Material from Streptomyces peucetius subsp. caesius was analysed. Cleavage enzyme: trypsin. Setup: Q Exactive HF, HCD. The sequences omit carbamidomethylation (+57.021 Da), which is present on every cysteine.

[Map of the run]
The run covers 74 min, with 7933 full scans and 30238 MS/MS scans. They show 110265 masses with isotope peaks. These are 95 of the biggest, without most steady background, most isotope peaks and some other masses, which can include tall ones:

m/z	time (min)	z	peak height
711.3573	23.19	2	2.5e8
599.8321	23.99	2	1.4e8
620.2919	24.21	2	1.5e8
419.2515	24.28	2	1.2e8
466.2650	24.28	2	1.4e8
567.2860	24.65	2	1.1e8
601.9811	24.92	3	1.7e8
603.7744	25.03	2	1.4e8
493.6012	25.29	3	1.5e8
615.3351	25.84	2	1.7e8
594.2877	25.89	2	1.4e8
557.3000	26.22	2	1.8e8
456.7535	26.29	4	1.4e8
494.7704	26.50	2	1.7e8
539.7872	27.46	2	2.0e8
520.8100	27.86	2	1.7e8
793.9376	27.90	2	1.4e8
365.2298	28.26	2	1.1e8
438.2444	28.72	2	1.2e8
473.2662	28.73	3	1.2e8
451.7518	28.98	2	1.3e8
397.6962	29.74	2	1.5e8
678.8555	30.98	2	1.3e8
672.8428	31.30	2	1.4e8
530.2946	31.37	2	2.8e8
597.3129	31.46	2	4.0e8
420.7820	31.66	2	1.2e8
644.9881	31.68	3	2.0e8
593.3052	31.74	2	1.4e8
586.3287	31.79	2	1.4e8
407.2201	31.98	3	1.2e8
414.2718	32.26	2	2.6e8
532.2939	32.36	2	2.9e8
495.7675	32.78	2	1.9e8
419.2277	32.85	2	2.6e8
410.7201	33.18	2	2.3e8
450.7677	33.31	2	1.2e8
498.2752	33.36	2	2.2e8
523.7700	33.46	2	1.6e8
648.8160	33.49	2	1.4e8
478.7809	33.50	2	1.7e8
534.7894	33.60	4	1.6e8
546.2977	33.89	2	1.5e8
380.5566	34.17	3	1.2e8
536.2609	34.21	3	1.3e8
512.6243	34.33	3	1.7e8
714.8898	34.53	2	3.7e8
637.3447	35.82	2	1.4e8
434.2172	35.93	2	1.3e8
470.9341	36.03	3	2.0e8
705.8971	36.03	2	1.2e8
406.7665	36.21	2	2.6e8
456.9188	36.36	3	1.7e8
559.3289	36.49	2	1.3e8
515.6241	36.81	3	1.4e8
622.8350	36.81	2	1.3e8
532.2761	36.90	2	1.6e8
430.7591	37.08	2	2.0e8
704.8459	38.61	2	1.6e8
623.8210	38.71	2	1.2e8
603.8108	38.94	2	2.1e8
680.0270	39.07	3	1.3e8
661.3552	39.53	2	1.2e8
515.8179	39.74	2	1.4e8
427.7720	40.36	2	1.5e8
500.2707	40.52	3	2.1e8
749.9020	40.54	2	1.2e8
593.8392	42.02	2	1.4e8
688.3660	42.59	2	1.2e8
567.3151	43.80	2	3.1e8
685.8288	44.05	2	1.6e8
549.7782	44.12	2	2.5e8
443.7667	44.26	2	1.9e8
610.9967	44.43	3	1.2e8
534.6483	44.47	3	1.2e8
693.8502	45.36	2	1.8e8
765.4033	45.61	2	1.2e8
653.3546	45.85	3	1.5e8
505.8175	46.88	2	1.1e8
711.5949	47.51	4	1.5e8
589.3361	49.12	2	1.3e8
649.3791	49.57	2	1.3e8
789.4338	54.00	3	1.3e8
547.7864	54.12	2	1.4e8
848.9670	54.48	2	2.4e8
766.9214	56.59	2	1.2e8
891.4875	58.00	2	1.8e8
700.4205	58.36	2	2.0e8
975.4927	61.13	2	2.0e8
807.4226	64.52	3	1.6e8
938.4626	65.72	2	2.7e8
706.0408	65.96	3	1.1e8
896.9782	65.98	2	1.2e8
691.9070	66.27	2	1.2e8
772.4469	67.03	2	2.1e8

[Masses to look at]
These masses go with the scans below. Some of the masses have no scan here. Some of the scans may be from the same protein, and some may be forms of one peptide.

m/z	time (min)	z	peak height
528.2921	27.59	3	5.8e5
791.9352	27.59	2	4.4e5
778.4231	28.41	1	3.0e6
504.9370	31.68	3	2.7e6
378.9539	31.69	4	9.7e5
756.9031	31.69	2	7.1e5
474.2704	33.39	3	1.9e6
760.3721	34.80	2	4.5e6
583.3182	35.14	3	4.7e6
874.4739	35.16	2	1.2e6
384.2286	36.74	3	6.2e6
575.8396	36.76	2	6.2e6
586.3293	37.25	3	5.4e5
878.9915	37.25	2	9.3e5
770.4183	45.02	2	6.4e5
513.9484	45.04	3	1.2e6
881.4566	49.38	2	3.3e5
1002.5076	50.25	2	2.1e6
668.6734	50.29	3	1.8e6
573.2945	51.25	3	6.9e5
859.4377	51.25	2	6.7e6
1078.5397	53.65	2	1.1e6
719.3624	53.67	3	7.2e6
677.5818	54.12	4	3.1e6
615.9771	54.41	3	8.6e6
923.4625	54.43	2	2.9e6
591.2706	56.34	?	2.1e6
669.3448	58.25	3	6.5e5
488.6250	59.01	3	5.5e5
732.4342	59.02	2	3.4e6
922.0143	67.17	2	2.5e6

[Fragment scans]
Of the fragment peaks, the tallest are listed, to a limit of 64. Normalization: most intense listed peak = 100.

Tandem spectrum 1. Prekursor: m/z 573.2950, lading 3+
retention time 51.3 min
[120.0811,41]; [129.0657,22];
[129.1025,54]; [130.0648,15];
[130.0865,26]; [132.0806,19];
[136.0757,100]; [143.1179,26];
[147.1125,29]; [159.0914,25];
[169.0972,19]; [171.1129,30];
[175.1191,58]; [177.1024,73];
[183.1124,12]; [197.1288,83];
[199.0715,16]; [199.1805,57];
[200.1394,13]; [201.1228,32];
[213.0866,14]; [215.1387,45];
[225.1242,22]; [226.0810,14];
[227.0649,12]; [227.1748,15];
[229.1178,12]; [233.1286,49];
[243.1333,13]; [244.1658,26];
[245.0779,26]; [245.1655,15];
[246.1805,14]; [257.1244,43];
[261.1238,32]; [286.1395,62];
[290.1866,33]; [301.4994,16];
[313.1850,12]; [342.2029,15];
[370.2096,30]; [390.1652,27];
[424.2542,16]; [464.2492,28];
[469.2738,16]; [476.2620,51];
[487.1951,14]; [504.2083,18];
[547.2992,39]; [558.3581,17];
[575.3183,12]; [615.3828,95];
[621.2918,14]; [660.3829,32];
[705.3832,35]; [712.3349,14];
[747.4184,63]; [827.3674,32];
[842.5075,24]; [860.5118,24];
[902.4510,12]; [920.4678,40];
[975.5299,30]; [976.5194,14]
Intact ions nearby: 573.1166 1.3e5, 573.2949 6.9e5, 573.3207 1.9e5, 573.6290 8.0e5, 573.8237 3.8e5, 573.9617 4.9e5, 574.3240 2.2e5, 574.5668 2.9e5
First choice: EIEDPYENLGAQLVK (confidence 99%)
Peak labels:
136.08: imm(Y)
615.38: y6+
129.10: y1-H2O+
215.14: a2+
257.12: int(GAQ)
370.21: int(LGAQ)
147.11: y1+
390.17: int(PYE)
244.17: y4++
130.09: y1-NH3+
842.51: y8+
225.12: b2-H2O+
504.21: int(PYEN)
558.36: y5+
246.18: y2+
243.13: b2+
313.19: int(AQL)

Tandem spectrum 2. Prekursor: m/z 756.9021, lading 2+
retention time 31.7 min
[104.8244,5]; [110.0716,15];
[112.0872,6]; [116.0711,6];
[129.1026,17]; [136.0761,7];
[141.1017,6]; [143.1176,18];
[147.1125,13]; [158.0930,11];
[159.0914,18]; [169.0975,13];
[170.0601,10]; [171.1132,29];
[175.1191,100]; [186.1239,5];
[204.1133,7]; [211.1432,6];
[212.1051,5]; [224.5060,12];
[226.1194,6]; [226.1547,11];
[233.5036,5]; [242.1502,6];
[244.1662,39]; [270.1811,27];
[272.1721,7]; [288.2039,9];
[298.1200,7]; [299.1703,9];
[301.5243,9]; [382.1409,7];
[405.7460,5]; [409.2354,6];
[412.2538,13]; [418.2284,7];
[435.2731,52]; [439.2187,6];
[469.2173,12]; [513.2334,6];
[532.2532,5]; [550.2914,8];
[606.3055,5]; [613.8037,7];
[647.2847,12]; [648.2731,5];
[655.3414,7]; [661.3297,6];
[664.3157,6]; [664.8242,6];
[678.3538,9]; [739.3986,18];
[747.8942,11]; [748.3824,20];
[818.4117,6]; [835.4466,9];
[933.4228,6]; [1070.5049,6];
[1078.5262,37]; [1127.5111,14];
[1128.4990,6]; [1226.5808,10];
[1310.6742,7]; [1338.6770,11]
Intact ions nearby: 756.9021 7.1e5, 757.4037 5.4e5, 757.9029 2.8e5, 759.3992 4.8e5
First choice: AVVVGHDREDFLR (confidence 99%)
Peak labels:
175.12: y1+
435.27: y3+
1078.53: b10+
171.11: b2+
270.18: b3+
748.38: precursor-NH3++
143.12: a2+
110.07: imm(H)
1127.51: y9-NH3+
747.89: precursor-H2O++
158.09: y1-NH3+
1338.68: b12+
1226.58: y10-NH3+
678.35: b7+
835.45: y6+
288.20: y2+
550.29: y4+
613.80: y10-NH3++
418.23: y6++
112.09: imm(R-NH3)
661.33: y5-H2O+
818.41: y6-NH3+
1070.50: y8-NH3+

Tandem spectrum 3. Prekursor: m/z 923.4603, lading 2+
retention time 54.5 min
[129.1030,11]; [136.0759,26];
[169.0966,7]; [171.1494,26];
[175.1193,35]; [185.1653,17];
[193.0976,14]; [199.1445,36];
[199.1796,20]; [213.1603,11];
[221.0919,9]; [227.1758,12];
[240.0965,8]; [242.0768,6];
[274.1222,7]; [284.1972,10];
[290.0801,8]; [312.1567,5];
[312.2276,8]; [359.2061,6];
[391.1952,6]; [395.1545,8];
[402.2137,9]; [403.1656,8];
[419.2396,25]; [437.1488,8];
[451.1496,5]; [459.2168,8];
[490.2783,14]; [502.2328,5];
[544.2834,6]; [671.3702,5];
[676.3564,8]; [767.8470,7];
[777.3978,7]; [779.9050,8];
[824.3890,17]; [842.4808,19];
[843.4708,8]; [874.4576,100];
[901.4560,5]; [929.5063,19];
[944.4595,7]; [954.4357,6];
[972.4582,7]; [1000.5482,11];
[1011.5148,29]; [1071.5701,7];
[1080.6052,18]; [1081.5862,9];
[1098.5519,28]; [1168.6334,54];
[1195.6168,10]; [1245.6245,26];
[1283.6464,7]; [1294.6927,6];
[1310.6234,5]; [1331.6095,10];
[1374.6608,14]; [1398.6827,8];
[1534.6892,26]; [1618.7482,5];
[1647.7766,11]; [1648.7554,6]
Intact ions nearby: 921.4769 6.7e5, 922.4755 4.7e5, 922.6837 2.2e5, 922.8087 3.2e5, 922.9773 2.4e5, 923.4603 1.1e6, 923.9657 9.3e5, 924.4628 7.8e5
First choice: VVICEFSHPTWAPFR (confidence 99%)
Peak labels:
874.46: y7+
199.14: b2+
175.12: y1+
1011.51: y8+
1098.55: y9+
1534.69: y12+
1245.62: y10+
171.15: a2+
419.24: y3+
824.39: y13++
185.17: int(VI-CO)
490.28: y4+
1374.66: y11+
1647.78: y13+
213.16: int(VI)
402.21: y3-NH3+
403.17: int(ICE)
437.15: int(CEF)
290.08: int(CE)
312.23: b3+
676.36: y5+
944.46: a8+
169.10: int(AP)
972.46: b8+
274.12: int(IC)
777.40: y6+
767.85: y12++
502.23: int(VICE)

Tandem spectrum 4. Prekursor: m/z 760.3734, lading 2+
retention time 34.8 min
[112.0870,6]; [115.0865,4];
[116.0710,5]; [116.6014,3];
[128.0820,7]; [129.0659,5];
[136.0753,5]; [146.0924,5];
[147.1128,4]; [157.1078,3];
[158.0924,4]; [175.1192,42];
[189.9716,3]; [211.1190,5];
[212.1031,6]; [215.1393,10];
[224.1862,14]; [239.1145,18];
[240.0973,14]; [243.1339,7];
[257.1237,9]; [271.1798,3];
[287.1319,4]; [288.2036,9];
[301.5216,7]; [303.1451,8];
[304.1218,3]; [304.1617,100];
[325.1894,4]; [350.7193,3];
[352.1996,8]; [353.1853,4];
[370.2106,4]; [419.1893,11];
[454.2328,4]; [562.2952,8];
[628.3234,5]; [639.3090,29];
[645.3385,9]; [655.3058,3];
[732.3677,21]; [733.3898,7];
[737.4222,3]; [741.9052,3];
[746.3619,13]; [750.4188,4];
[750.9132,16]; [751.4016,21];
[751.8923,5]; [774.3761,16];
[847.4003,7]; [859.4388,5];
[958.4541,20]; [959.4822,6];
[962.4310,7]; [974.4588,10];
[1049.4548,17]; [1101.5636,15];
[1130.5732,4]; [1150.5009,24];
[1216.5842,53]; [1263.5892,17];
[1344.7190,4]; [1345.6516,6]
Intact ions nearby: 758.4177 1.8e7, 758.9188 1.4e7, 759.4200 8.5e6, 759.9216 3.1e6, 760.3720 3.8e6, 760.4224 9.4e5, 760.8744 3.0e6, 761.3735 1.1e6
First choice: LEYRPDLVDDER (confidence 99%)
Peak labels:
304.16: y2+
1216.58: b10+
175.12: y1+
639.31: y10++
958.45: y8+
774.38: b6+
1101.56: b9+
746.36: y6+
419.19: y3+
215.14: a2+
562.30: b4+
243.13: b2+
112.09: imm(R-NH3)
136.08: imm(Y)
287.13: y2-NH3+
158.09: y1-NH3+
157.11: y1-H2O+
Apparently also in the isolation window: QQITSDDSPMEIR/2 at m/z 760.36, with b2+ 257.12, y2+ 288.20, b3+ 370.21, y5+ 645.34, y6+ 732.37, y7+ 847.40, y8+ 962.43, y9+ 1049.45, y10+ 1150.50, y11+ 1263.59

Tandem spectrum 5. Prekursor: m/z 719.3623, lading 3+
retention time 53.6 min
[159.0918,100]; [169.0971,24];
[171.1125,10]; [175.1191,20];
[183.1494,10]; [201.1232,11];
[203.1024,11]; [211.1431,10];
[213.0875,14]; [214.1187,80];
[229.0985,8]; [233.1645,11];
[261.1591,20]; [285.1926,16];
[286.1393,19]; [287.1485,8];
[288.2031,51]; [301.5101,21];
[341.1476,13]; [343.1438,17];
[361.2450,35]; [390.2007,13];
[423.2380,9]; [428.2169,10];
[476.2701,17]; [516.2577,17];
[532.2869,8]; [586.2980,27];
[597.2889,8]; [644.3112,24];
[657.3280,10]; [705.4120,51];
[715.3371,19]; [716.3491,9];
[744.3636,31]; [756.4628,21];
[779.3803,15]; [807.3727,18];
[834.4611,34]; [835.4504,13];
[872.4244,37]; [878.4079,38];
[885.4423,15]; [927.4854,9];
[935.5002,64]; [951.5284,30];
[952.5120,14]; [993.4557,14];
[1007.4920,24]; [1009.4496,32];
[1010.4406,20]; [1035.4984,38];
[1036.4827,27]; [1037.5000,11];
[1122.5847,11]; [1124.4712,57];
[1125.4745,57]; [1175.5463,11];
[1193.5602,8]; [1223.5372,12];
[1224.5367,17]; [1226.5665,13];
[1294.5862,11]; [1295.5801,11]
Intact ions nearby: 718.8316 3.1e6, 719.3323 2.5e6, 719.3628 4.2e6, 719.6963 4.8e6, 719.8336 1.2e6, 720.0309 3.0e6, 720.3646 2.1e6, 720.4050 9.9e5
First choice: LDFRPDQYWTEGSTVTLK (confidence 90%)
Peak labels:
159.09: imm(W)
935.50: y9+
705.41: y7+
1035.50: b8+
872.42: b7+
361.25: y3+
834.46: y8+
744.36: b6+
1007.49: a8+
516.26: int(DFRP)
341.15: int(PDQ)
201.12: a2+
532.29: b4+
Apparently also in the isolation window: AAAVDMYEYFTR/2 at m/z 718.83, with y1+ 175.12, b3+ 214.12, y4+ 586.30, y5+ 715.34, y6+ 878.41, y7+ 1009.45, y8+ 1124.47, y9+ 1223.54

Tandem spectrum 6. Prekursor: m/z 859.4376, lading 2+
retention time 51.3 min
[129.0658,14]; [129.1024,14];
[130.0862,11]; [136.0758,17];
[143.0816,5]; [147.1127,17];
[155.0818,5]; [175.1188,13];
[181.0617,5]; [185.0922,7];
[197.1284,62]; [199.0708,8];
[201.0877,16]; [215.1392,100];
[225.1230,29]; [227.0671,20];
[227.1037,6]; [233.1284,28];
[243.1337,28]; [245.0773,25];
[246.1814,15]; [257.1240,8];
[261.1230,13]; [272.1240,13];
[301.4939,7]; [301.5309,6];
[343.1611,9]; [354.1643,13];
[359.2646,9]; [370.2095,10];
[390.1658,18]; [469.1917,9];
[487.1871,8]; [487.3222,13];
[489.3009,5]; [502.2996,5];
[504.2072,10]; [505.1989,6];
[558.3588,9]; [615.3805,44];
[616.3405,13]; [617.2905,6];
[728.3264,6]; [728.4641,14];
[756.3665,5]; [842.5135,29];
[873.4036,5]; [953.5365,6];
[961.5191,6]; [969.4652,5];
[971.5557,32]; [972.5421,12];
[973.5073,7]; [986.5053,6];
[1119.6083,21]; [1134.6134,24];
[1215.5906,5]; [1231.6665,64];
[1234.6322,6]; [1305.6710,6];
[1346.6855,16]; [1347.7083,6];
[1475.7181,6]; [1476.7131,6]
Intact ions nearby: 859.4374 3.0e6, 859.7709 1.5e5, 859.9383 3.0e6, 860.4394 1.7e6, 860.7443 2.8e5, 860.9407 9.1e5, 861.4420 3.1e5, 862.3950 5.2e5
The same neutral mass as scan 1, in a different charge state and at about the same time. Recurring here: scan 1's b2+, y1+, y2+, y5+, y6+ and y8+.
First choice: EIEDPYENLGAQLVK (confidence 99%)
Peak labels:
215.14: a2+
1231.67: y11+
615.38: y6+
971.56: y9+
842.51: y8+
225.12: b2-H2O+
233.13: int(PY-CO)
243.13: b2+
245.08: int(ED)
1134.61: y10+
227.07: int(ED-H2O)
390.17: int(PYE)
147.11: y1+
136.08: imm(Y)
1346.69: y12+
246.18: y2+
129.07: int(GA)
129.10: y1-H2O+
728.46: y7+
487.32: y4+
354.16: b3-H2O+
261.12: int(PY)
616.34: y11++
130.09: y1-NH3+
504.21: int(PYEN)
370.21: int(LGAQ)
558.36: y5+
469.19: b4-H2O+
359.26: y3+
257.12: int(GAQ)
953.54: y9-H2O+
617.29: int(PYENL)

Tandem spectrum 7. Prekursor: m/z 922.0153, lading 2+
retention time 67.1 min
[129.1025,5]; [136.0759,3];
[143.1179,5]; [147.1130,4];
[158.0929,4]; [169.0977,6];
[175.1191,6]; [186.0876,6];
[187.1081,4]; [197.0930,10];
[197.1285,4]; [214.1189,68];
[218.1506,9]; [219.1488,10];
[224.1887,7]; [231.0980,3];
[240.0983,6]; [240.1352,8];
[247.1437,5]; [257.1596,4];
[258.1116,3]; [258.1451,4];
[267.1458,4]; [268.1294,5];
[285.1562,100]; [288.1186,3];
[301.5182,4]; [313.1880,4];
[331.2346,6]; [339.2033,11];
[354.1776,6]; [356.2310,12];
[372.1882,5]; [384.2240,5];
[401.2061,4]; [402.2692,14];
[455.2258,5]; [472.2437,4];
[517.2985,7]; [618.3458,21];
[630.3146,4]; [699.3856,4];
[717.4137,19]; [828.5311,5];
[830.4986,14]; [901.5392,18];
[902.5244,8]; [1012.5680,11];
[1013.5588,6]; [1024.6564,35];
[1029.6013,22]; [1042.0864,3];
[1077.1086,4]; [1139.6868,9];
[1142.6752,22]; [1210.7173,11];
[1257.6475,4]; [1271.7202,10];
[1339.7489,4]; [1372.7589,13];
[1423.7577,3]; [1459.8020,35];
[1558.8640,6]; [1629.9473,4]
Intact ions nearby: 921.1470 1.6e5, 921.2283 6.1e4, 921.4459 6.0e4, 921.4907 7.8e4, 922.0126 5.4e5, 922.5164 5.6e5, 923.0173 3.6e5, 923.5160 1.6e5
First choice: none found

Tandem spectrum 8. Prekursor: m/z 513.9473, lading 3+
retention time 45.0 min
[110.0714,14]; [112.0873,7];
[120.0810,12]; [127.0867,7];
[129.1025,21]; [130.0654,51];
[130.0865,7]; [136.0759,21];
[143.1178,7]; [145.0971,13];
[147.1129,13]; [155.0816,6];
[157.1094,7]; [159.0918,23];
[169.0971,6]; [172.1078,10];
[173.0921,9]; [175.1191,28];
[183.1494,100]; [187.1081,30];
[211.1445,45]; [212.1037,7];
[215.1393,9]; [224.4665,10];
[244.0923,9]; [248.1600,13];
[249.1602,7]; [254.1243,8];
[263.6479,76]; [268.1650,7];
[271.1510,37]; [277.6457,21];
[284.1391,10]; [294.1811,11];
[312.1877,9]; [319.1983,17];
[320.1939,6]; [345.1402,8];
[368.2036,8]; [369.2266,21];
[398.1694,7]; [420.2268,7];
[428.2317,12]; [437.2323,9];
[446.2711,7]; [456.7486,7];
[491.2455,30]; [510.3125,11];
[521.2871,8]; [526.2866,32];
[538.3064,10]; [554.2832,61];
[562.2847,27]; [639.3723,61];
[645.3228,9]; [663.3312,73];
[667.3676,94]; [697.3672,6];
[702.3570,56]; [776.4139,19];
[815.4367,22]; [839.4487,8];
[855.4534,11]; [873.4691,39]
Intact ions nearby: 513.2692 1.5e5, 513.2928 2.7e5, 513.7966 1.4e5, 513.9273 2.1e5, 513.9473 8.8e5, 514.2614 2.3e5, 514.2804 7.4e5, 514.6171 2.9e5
First choice: RNPWLPLTAGDATK (confidence 99%)
Peak labels:
667.37: b5+
663.33: y7+
554.28: b4+
639.37: a5+
873.47: y9+
271.15: b2+
526.29: a4+
491.25: y5+
562.28: y6+
159.09: imm(W)
277.65: b4++
129.10: y1-H2O+
776.41: y8+
319.20: y3+
248.16: y2+
147.11: y1+
428.23: y9-H2O++
855.45: y9-H2O+
244.09: int(AGD)
645.32: y7-H2O+
368.20: b3+
345.14: int(TAGD)
254.12: b2-NH3+
130.09: y1-NH3+
112.09: imm(R-NH3)
697.37: b13++

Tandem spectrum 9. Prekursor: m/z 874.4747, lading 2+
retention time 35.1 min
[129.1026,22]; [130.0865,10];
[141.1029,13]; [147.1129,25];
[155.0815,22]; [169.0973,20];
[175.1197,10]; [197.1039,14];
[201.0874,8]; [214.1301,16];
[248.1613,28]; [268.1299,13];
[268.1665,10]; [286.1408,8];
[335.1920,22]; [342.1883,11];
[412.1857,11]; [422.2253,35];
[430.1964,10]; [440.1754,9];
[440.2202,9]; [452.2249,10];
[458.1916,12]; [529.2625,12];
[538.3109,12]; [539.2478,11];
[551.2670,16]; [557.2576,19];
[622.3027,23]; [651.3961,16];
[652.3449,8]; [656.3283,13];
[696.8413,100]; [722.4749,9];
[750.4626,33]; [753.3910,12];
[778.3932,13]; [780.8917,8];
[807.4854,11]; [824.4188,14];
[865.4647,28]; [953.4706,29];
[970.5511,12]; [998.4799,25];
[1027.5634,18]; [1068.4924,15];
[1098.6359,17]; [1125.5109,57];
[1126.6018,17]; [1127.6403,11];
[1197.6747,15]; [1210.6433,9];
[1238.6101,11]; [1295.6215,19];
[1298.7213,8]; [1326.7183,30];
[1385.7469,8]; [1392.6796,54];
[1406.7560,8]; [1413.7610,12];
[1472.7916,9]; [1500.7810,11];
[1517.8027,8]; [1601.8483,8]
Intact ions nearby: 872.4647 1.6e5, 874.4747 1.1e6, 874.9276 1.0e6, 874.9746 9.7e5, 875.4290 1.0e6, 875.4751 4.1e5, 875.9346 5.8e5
First choice: GRQPVLVGYGVAESSTK (confidence 99%)
Peak labels:
422.23: y4+
750.46: b7+
1326.72: b13+
248.16: y2+
865.46: precursor-H2O++
998.48: y10+
147.11: y1+
622.30: y6+
335.19: y3+
129.10: y1-H2O+
1027.56: b10+
651.40: b6+
214.13: b2+
551.27: y5+
1197.67: b12+
197.10: b2-NH3+
778.39: y8+
538.31: b5+
1413.76: b14+
970.55: b9+
807.49: b8+
342.19: b3+
1500.78: b15+
130.09: y1-NH3+
1472.79: a15+
1210.64: y12+
1406.76: y14+
201.09: int(AE)
1298.72: a13+
1385.75: a14+
Apparently also in the isolation window: TSPAPGIGDEATTVNYR/2 at m/z 874.93, with y1+ 175.12, b3+ 286.14, y3+ 452.22, y5+ 652.34, y6+ 753.39, y8+ 953.47, y9+ 1068.49, y10+ 1125.51, y11+ 1238.61, y12+ 1295.62, y13+ 1392.68

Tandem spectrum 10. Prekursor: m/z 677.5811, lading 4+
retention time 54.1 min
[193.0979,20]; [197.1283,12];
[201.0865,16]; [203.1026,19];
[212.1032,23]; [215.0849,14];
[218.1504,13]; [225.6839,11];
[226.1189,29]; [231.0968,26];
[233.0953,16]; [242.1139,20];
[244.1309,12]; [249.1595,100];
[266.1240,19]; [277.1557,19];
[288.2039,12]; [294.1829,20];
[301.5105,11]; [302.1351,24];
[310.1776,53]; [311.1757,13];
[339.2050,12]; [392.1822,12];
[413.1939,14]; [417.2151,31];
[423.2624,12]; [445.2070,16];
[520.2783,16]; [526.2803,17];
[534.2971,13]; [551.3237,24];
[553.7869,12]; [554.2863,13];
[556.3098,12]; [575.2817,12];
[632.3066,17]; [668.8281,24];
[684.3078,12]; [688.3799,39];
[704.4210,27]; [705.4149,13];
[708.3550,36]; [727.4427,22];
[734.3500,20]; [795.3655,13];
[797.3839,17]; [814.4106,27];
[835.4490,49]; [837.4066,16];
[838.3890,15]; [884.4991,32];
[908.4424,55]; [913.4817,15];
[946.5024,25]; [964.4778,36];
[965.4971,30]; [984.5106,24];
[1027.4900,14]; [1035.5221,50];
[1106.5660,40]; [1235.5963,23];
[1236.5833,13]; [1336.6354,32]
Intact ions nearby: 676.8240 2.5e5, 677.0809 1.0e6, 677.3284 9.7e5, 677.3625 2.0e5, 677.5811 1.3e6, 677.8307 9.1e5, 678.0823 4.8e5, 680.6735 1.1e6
First choice: ITLTGGM(ox)EKFDWGIDHRPYSPDR (confidence 35%); something unlisted (confidence 65%)
Peak labels:
734.35: y6+
1027.49: y8+
197.13: b2-H2O+

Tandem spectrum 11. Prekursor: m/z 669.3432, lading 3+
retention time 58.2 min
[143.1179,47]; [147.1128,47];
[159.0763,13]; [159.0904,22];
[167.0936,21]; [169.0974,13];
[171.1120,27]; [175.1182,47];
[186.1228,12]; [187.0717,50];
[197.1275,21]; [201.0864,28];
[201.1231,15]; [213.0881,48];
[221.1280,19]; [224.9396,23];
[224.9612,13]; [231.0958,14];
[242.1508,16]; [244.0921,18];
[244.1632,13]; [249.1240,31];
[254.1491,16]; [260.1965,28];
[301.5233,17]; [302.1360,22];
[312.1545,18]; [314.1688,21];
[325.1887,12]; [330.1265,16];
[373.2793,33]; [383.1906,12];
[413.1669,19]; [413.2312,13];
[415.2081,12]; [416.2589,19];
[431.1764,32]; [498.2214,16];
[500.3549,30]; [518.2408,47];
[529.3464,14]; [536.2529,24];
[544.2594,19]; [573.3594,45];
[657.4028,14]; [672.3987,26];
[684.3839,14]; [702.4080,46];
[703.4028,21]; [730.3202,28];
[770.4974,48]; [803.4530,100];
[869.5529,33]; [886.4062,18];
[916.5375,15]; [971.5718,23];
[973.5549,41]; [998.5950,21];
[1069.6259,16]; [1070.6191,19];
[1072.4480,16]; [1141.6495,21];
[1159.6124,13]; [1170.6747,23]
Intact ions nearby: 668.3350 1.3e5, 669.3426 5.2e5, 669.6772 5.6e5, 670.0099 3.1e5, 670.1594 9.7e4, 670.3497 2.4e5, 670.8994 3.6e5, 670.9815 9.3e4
First choice: EFKMPDVGEGLTEAEILK (confidence 99%)
Peak labels:
803.45: y7+
518.24: b4-H2O+
147.11: y1+
702.41: y6+
573.36: y5+
973.55: y9+
373.28: y3+
431.18: int(TEAE)
249.12: a2+
730.32: b6-H2O+
260.20: y2+
536.25: b4+
302.14: int(TEA)
314.17: int(AEI)
244.09: int(GEG)
312.15: int(PDV)
886.41: b8-H2O+
498.22: int(PDVGE)
330.13: int(EAE)
916.54: y8+
684.38: y6-H2O+
1159.61: y11+

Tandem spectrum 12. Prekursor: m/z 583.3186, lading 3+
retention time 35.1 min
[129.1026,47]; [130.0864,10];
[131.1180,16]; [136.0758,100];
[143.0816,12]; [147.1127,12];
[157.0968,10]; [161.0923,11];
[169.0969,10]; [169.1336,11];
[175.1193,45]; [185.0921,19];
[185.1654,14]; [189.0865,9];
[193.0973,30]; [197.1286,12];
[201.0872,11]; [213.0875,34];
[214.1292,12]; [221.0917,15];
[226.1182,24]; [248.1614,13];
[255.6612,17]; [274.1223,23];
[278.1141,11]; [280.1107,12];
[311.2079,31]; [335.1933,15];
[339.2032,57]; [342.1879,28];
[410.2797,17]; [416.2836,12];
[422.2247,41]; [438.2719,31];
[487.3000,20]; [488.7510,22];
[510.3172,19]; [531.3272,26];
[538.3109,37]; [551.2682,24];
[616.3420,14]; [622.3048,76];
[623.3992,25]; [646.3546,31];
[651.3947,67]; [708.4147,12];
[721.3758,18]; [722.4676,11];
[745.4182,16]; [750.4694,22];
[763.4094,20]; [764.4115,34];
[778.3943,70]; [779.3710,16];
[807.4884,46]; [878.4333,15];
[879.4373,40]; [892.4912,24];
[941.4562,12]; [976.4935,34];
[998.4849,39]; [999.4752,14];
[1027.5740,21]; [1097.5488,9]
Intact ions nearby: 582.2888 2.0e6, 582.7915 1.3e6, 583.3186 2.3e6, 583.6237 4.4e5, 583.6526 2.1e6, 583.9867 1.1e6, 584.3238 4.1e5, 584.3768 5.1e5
The same neutral mass as scan 9, at another charge and at about the same time. The peaks in common include that scan's y1+, y2+, y3+, y4+, y5+, y6+, y8+ and y10+.
First choice: GRQPVLVGYGVAESSTK (confidence 99%)
Peak labels:
136.08: imm(Y)
622.30: y6+
778.39: y8+
651.39: b6+
129.10: y1-H2O+
807.49: b8+
422.22: y4+
998.48: y10+
538.31: b5+
438.27: int(QPVL)
646.35: y13-H2O++
193.10: int(GY-CO)
342.19: b3+
623.40: a6+
226.12: int(QP)
551.27: y5+
750.47: b7+
1027.57: b10+
510.32: a5+
721.38: y7+
221.09: int(GY)
335.19: y3+
248.16: y2+
147.11: y1+
941.46: y9+
197.13: int(PV)
214.13: b2+
169.13: int(PV-CO)
161.09: int(ST-CO)
722.47: a7+
278.11: int(GYG)
201.09: int(AE)
157.10: int(VG)
130.09: y1-NH3+
189.09: int(ST)
1097.55: y11+

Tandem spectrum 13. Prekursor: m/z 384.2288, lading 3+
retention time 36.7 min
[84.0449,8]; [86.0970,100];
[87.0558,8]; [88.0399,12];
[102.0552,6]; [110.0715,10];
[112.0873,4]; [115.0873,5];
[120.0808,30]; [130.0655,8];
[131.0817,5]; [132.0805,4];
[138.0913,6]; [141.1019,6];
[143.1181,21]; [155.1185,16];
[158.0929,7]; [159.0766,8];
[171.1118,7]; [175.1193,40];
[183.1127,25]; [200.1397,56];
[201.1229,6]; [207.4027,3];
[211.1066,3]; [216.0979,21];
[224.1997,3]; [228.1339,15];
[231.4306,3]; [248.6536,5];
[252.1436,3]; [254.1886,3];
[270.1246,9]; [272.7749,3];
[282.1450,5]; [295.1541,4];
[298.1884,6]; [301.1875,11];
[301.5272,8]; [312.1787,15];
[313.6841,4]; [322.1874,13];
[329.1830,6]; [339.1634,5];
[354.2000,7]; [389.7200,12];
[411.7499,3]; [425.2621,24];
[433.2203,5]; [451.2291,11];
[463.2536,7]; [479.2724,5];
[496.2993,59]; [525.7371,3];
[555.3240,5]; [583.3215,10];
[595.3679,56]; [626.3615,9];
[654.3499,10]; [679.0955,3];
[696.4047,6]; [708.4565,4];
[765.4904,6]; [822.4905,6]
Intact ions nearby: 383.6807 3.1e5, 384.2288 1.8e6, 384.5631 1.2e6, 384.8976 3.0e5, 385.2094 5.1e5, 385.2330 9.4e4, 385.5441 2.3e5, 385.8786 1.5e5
First choice: NLTGGIVALHR (confidence 99%)
Peak labels:
86.10: imm(L/I)
496.30: y4+
595.37: y5+
200.14: a2+
175.12: y1+
425.26: y3+
143.12: int(GI-CO)
216.10: int(TGG)
228.13: b2+
312.18: y2+
322.19: int(ALH)
301.19: a3+
110.07: imm(H)
159.08: int(TG)
87.06: a1+
158.09: y1-NH3+
171.11: int(GI)
822.49: y8+
329.18: b3+
298.19: y5++
479.27: y4-NH3+
248.65: y4++
131.08: int(TG-CO)
112.09: imm(R-NH3)
295.15: y2-NH3+
708.46: y6+
211.11: b2-NH3+
411.75: y8++

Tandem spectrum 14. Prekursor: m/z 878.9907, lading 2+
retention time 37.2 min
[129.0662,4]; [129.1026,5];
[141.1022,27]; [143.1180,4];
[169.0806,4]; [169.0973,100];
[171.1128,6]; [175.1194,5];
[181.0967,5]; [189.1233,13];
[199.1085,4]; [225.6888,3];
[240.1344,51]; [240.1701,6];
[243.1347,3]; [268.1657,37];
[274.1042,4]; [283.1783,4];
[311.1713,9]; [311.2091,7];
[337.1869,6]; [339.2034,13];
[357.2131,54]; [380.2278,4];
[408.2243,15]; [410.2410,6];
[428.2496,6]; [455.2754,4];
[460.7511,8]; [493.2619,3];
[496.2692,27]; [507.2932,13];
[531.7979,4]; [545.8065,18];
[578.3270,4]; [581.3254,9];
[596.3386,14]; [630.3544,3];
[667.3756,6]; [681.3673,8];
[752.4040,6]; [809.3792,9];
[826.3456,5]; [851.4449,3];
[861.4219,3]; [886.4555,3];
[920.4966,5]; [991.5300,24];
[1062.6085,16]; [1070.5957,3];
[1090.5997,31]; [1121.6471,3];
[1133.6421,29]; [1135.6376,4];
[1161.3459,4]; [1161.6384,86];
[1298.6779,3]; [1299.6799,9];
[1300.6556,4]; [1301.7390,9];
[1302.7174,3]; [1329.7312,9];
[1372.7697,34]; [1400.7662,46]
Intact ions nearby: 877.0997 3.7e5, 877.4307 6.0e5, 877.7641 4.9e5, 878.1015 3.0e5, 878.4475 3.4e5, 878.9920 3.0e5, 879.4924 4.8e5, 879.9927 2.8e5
First choice: AVQRPEAPAAVAPAAPAVA (confidence 99%)
Peak labels:
169.10: int(AP)
1161.64: b12+
357.21: y4+
240.13: int(APA)
1400.77: b15+
268.17: int(VAP)
1372.77: a15+
1090.60: b11+
1133.64: a12+
141.10: int(AP-CO)
496.27: b10++
991.53: b10+
545.81: b11++
1062.61: a11+
408.22: int(PAAPA)
596.34: y7+
507.29: int(PAAVAP)
339.20: y4-H2O+
189.12: y2+
1329.73: b14+
1301.74: a14+
581.33: b12++
311.17: int(APAA)
460.75: b9++
681.37: b6+
752.40: b7+
410.24: int(PAAVA)
337.19: int(PAAP)
428.25: y5+
667.38: y8+
171.11: b2+
920.50: b9+
143.12: a2+
455.28: b4+
1302.72: y15+

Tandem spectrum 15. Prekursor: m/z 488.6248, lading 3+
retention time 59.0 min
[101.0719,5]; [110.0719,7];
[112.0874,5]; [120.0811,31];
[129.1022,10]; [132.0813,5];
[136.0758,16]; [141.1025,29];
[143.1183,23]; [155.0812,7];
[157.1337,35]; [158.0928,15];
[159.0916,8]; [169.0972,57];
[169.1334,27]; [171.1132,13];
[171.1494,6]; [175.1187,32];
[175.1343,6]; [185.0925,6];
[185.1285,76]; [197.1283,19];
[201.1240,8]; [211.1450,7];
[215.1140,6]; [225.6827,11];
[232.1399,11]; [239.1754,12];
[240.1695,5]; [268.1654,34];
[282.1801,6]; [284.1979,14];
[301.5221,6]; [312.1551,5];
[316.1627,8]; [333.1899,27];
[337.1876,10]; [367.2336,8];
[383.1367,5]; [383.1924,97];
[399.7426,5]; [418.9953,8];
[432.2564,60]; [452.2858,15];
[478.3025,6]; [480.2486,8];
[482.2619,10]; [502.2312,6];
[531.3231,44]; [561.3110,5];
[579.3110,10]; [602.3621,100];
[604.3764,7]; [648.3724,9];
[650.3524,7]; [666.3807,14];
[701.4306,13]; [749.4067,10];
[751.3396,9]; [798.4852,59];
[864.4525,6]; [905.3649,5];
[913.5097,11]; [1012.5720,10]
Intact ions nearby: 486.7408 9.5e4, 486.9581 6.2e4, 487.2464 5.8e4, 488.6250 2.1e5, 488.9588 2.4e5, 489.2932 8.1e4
First choice: LAVPAVDPVAVVTGR (confidence 99%)
Peak labels:
602.36: y6+
383.19: int(PAVD)
185.13: b2+
432.26: y4+
798.49: y8+
169.10: int(PA)
531.32: y5+
157.13: a2+
268.17: int(AVP)
175.12: y1+
141.10: int(PA-CO)
333.19: y3+
169.13: int(VP-CO)
143.12: int(AV-CO)
197.13: int(VP)
158.09: y1-NH3+
452.29: b5+
284.20: b3+
666.38: b7+
701.43: y7+
171.11: int(AV)
913.51: y9+
232.14: y2+
1012.57: y10+
579.31: int(PAVDPV)
648.37: b7-H2O+
201.12: int(VT)
316.16: y3-NH3+
367.23: int(VPAV)
480.25: int(PAVDP)
215.11: y2-NH3+
312.16: int(VDP)
112.09: imm(R-NH3)
399.74: y8++

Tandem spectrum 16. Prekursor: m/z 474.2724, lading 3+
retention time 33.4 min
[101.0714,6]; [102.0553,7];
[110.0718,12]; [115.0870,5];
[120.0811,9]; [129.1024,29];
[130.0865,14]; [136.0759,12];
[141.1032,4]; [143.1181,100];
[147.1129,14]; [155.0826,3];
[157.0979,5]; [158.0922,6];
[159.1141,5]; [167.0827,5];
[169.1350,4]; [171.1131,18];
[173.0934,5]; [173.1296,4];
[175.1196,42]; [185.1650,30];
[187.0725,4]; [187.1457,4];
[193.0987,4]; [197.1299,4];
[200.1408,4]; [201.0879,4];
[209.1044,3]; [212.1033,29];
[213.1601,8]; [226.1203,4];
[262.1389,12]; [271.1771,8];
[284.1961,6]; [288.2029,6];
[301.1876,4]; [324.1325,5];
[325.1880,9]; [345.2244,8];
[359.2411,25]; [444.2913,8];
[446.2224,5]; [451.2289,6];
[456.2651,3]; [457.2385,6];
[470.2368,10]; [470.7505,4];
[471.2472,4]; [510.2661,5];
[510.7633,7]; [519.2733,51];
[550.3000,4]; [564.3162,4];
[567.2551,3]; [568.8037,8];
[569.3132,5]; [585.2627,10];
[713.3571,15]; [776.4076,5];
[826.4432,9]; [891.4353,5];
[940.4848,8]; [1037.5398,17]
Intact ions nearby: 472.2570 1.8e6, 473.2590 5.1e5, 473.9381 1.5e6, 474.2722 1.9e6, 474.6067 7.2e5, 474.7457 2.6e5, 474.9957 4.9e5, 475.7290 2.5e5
First choice: GLIVPNIKDAHDK via the M+1 peak (confidence 99%)
Peak labels:
143.12: a2+
519.27: y9++
185.17: int(IV-CO)
129.10: y1-H2O+
212.10: int(PN)
171.11: b2+
1037.54: y9+
713.36: y6+
147.11: y1+
130.09: y1-NH3+
110.07: imm(H)
262.14: y2+
585.26: y5+
470.24: y4+
826.44: y7+
325.19: int(PNI)
213.16: int(IV)
568.80: y10++
940.48: y8+
510.76: y9-NH3++
284.20: b3+
510.27: y9-H2O++
324.13: int(DAH)
169.14: int(VP-CO)
470.75: y8++
197.13: int(VP)
187.07: int(DA)
567.26: y5-H2O+
209.10: int(AH)

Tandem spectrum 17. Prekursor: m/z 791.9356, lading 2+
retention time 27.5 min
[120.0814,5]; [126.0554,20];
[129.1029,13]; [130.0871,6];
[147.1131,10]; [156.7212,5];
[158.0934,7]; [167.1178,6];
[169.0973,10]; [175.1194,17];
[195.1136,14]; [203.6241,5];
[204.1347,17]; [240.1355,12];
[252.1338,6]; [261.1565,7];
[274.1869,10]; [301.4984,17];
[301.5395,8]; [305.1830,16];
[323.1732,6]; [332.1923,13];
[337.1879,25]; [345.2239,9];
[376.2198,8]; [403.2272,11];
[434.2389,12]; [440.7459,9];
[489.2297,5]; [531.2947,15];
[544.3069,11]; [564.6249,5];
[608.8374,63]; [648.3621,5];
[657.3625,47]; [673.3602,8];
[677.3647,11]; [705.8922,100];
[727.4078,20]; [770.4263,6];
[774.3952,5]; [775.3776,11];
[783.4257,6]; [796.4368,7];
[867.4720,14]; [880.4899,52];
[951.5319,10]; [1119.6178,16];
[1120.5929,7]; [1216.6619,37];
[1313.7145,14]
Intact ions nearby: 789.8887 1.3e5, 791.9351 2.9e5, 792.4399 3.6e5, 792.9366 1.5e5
First choice: ATPPPPAAPPAAPAATGK (confidence 99%)
Peak labels:
705.89: y16++
608.84: y14++
880.49: y10+
657.36: y15++
1216.66: y14+
337.19: int(PPAA)
204.13: y2+
1119.62: y13+
305.18: y3+
531.29: int(PPPPAA)
1313.71: y15+
195.11: int(PP)
129.10: y1-H2O+
434.24: int(PPPAA)
240.14: int(PAA)
544.31: y6+
169.10: int(PA)
147.11: y1+
951.53: y11+
440.75: y10++
376.22: y4+
167.12: int(PP-CO)
130.09: y1-NH3+
783.43: y9+
252.13: b3-H2O+
648.36: y15-H2O++

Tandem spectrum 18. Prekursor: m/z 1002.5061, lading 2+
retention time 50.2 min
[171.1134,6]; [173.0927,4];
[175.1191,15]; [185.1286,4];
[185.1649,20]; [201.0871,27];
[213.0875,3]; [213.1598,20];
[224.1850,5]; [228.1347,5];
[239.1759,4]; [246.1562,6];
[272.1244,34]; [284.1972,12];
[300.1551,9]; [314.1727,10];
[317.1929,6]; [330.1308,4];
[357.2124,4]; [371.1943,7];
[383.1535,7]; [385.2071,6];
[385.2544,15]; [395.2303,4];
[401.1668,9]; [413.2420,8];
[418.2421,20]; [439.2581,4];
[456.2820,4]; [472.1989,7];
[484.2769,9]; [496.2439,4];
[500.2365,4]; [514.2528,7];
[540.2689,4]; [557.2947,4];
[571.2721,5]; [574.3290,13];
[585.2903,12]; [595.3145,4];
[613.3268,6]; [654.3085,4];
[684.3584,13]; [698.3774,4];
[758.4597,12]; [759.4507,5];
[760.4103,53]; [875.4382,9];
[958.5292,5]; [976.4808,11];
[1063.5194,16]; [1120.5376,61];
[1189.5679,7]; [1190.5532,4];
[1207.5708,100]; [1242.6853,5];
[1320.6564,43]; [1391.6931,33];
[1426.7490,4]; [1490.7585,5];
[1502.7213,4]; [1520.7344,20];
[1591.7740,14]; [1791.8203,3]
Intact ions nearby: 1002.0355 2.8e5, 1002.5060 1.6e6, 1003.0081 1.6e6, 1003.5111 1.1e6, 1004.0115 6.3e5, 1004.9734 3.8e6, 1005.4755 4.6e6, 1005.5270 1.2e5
First choice: LVAEAEALSGSTDWGVTAAR (confidence 99%)
Peak labels:
1207.57: y12+
1120.54: y11+
760.41: y7+
1320.66: y13+
272.12: int(AEA)
1391.69: y14+
201.09: int(AE)
213.16: b2+
185.16: a2+
418.24: y4+
1520.73: y15+
1063.52: y10+
175.12: y1+
1591.77: y16+
574.33: y6+
684.36: b7+
284.20: b3+
976.48: y9+
314.17: int(EAL)
300.16: int(VAE)
484.28: b5+
875.44: y8+
401.17: int(AEAE)
413.24: b4+
1189.57: y12-H2O+
371.19: int(VAEA)
246.16: y2+
385.21: int(AEAL)
317.19: y3+
171.11: int(VA)
330.13: int(EAE)
185.13: int(AL)
395.23: b4-H2O+
173.09: int(TA)
456.28: a5+
1502.72: y15-H2O+
595.31: b6-H2O+
1190.55: y12-NH3+

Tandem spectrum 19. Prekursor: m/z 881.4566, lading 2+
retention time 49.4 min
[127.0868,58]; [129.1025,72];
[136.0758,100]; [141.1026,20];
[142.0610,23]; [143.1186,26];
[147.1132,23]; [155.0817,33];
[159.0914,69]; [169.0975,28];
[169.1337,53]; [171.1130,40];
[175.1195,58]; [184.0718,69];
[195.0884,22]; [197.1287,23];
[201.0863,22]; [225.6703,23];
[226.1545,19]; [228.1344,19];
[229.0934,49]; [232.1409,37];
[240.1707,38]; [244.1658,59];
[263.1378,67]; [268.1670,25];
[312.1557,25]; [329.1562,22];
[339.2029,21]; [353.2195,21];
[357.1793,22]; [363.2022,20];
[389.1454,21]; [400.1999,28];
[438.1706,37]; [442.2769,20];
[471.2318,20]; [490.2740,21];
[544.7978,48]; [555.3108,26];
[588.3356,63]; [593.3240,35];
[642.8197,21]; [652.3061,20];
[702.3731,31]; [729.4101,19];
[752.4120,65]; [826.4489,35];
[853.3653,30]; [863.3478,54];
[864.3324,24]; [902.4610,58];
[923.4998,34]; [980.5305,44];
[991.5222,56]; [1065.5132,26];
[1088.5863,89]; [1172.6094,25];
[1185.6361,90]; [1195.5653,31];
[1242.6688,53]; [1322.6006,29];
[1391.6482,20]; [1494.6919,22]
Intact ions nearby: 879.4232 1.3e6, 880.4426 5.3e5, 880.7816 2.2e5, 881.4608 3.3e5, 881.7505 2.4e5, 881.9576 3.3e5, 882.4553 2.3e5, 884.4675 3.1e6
First choice: VAEGYGPPPAAPVGVHPF (confidence 99%)
Peak labels:
136.08: imm(Y)
1185.64: y12+
1088.59: y11+
263.14: y2+
752.41: y7+
991.52: y10+
1242.67: y13+
544.80: y11++
171.11: b2+
593.32: y12++
400.20: y3+
143.12: a2+
268.17: int(APV)
357.18: b4+
353.22: int(PVGV)
490.27: int(PVGVH)
339.20: int(AAPV)
363.20: int(PPPA)

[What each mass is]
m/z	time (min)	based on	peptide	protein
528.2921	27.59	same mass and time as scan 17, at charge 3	ATPPPPAAPPAAPAATGK	-
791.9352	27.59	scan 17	ATPPPPAAPPAAPAATGK	-
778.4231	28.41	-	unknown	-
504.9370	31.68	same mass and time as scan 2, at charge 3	AVVVGHDREDFLR	-
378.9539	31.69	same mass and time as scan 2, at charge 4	AVVVGHDREDFLR	-
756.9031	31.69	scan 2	AVVVGHDREDFLR	-
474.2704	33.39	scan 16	GLIVPNIKDAHDK via the M+1 peak	Dihydrolipoamide acetyltransferase component of pyruvate dehydrogenase complex (A0ABY6I8K5)
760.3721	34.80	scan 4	LEYRPDLVDDER	-
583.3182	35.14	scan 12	GRQPVLVGYGVAESSTK	Dihydrolipoamide acetyltransferase component of pyruvate dehydrogenase complex (A0ABY6I8K5)
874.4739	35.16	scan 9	GRQPVLVGYGVAESSTK	Dihydrolipoamide acetyltransferase component of pyruvate dehydrogenase complex (A0ABY6I8K5)
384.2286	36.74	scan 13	NLTGGIVALHR	menG
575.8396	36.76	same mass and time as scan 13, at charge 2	NLTGGIVALHR	menG
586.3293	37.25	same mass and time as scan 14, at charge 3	AVQRPEAPAAVAPAAPAVA	-
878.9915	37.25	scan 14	AVQRPEAPAAVAPAAPAVA	-
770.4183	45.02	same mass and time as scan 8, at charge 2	RNPWLPLTAGDATK	menG
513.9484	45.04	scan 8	RNPWLPLTAGDATK	menG
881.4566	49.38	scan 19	VAEGYGPPPAAPVGVHPF	-
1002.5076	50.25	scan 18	LVAEAEALSGSTDWGVTAAR	-
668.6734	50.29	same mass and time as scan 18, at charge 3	LVAEAEALSGSTDWGVTAAR	-
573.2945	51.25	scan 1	EIEDPYENLGAQLVK	-
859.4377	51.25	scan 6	EIEDPYENLGAQLVK	-
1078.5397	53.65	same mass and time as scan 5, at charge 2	LDFRPDQYWTEGSTVTLK	-
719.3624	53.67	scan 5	LDFRPDQYWTEGSTVTLK	-
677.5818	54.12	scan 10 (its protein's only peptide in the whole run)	ITLTGGM(ox)EKFDWGIDHRPYSPDR (only a guess)	Multicopper oxidase family protein (A0ABY6I3T4), if the peptide is right (rests on one peptide)
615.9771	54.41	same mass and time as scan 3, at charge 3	VVICEFSHPTWAPFR	menG
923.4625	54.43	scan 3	VVICEFSHPTWAPFR	menG
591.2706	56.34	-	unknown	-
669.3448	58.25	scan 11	EFKMPDVGEGLTEAEILK	Dihydrolipoamide acetyltransferase component of pyruvate dehydrogenase complex (A0ABY6I8K5)
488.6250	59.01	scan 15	LAVPAVDPVAVVTGR	-
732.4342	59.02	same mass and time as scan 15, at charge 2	LAVPAVDPVAVVTGR	-
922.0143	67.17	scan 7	unknown	-

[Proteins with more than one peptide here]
- Scans 3, 8 and 13: 3 peptides of Demethylmenaquinone methyltransferase (menG, A0ABY6I9N3). These scans cover residues 92-105, 145-159 and 216-226 of its 231 residues.
- Scans 9, 11, 12 and 16: 3 peptides of Dihydrolipoamide acetyltransferase component of pyruvate dehydrogenase complex (OGH68_18975, A0ABY6I8K5). These scans cover residues 11-28, 125-141 and 345-357 of its 472 residues.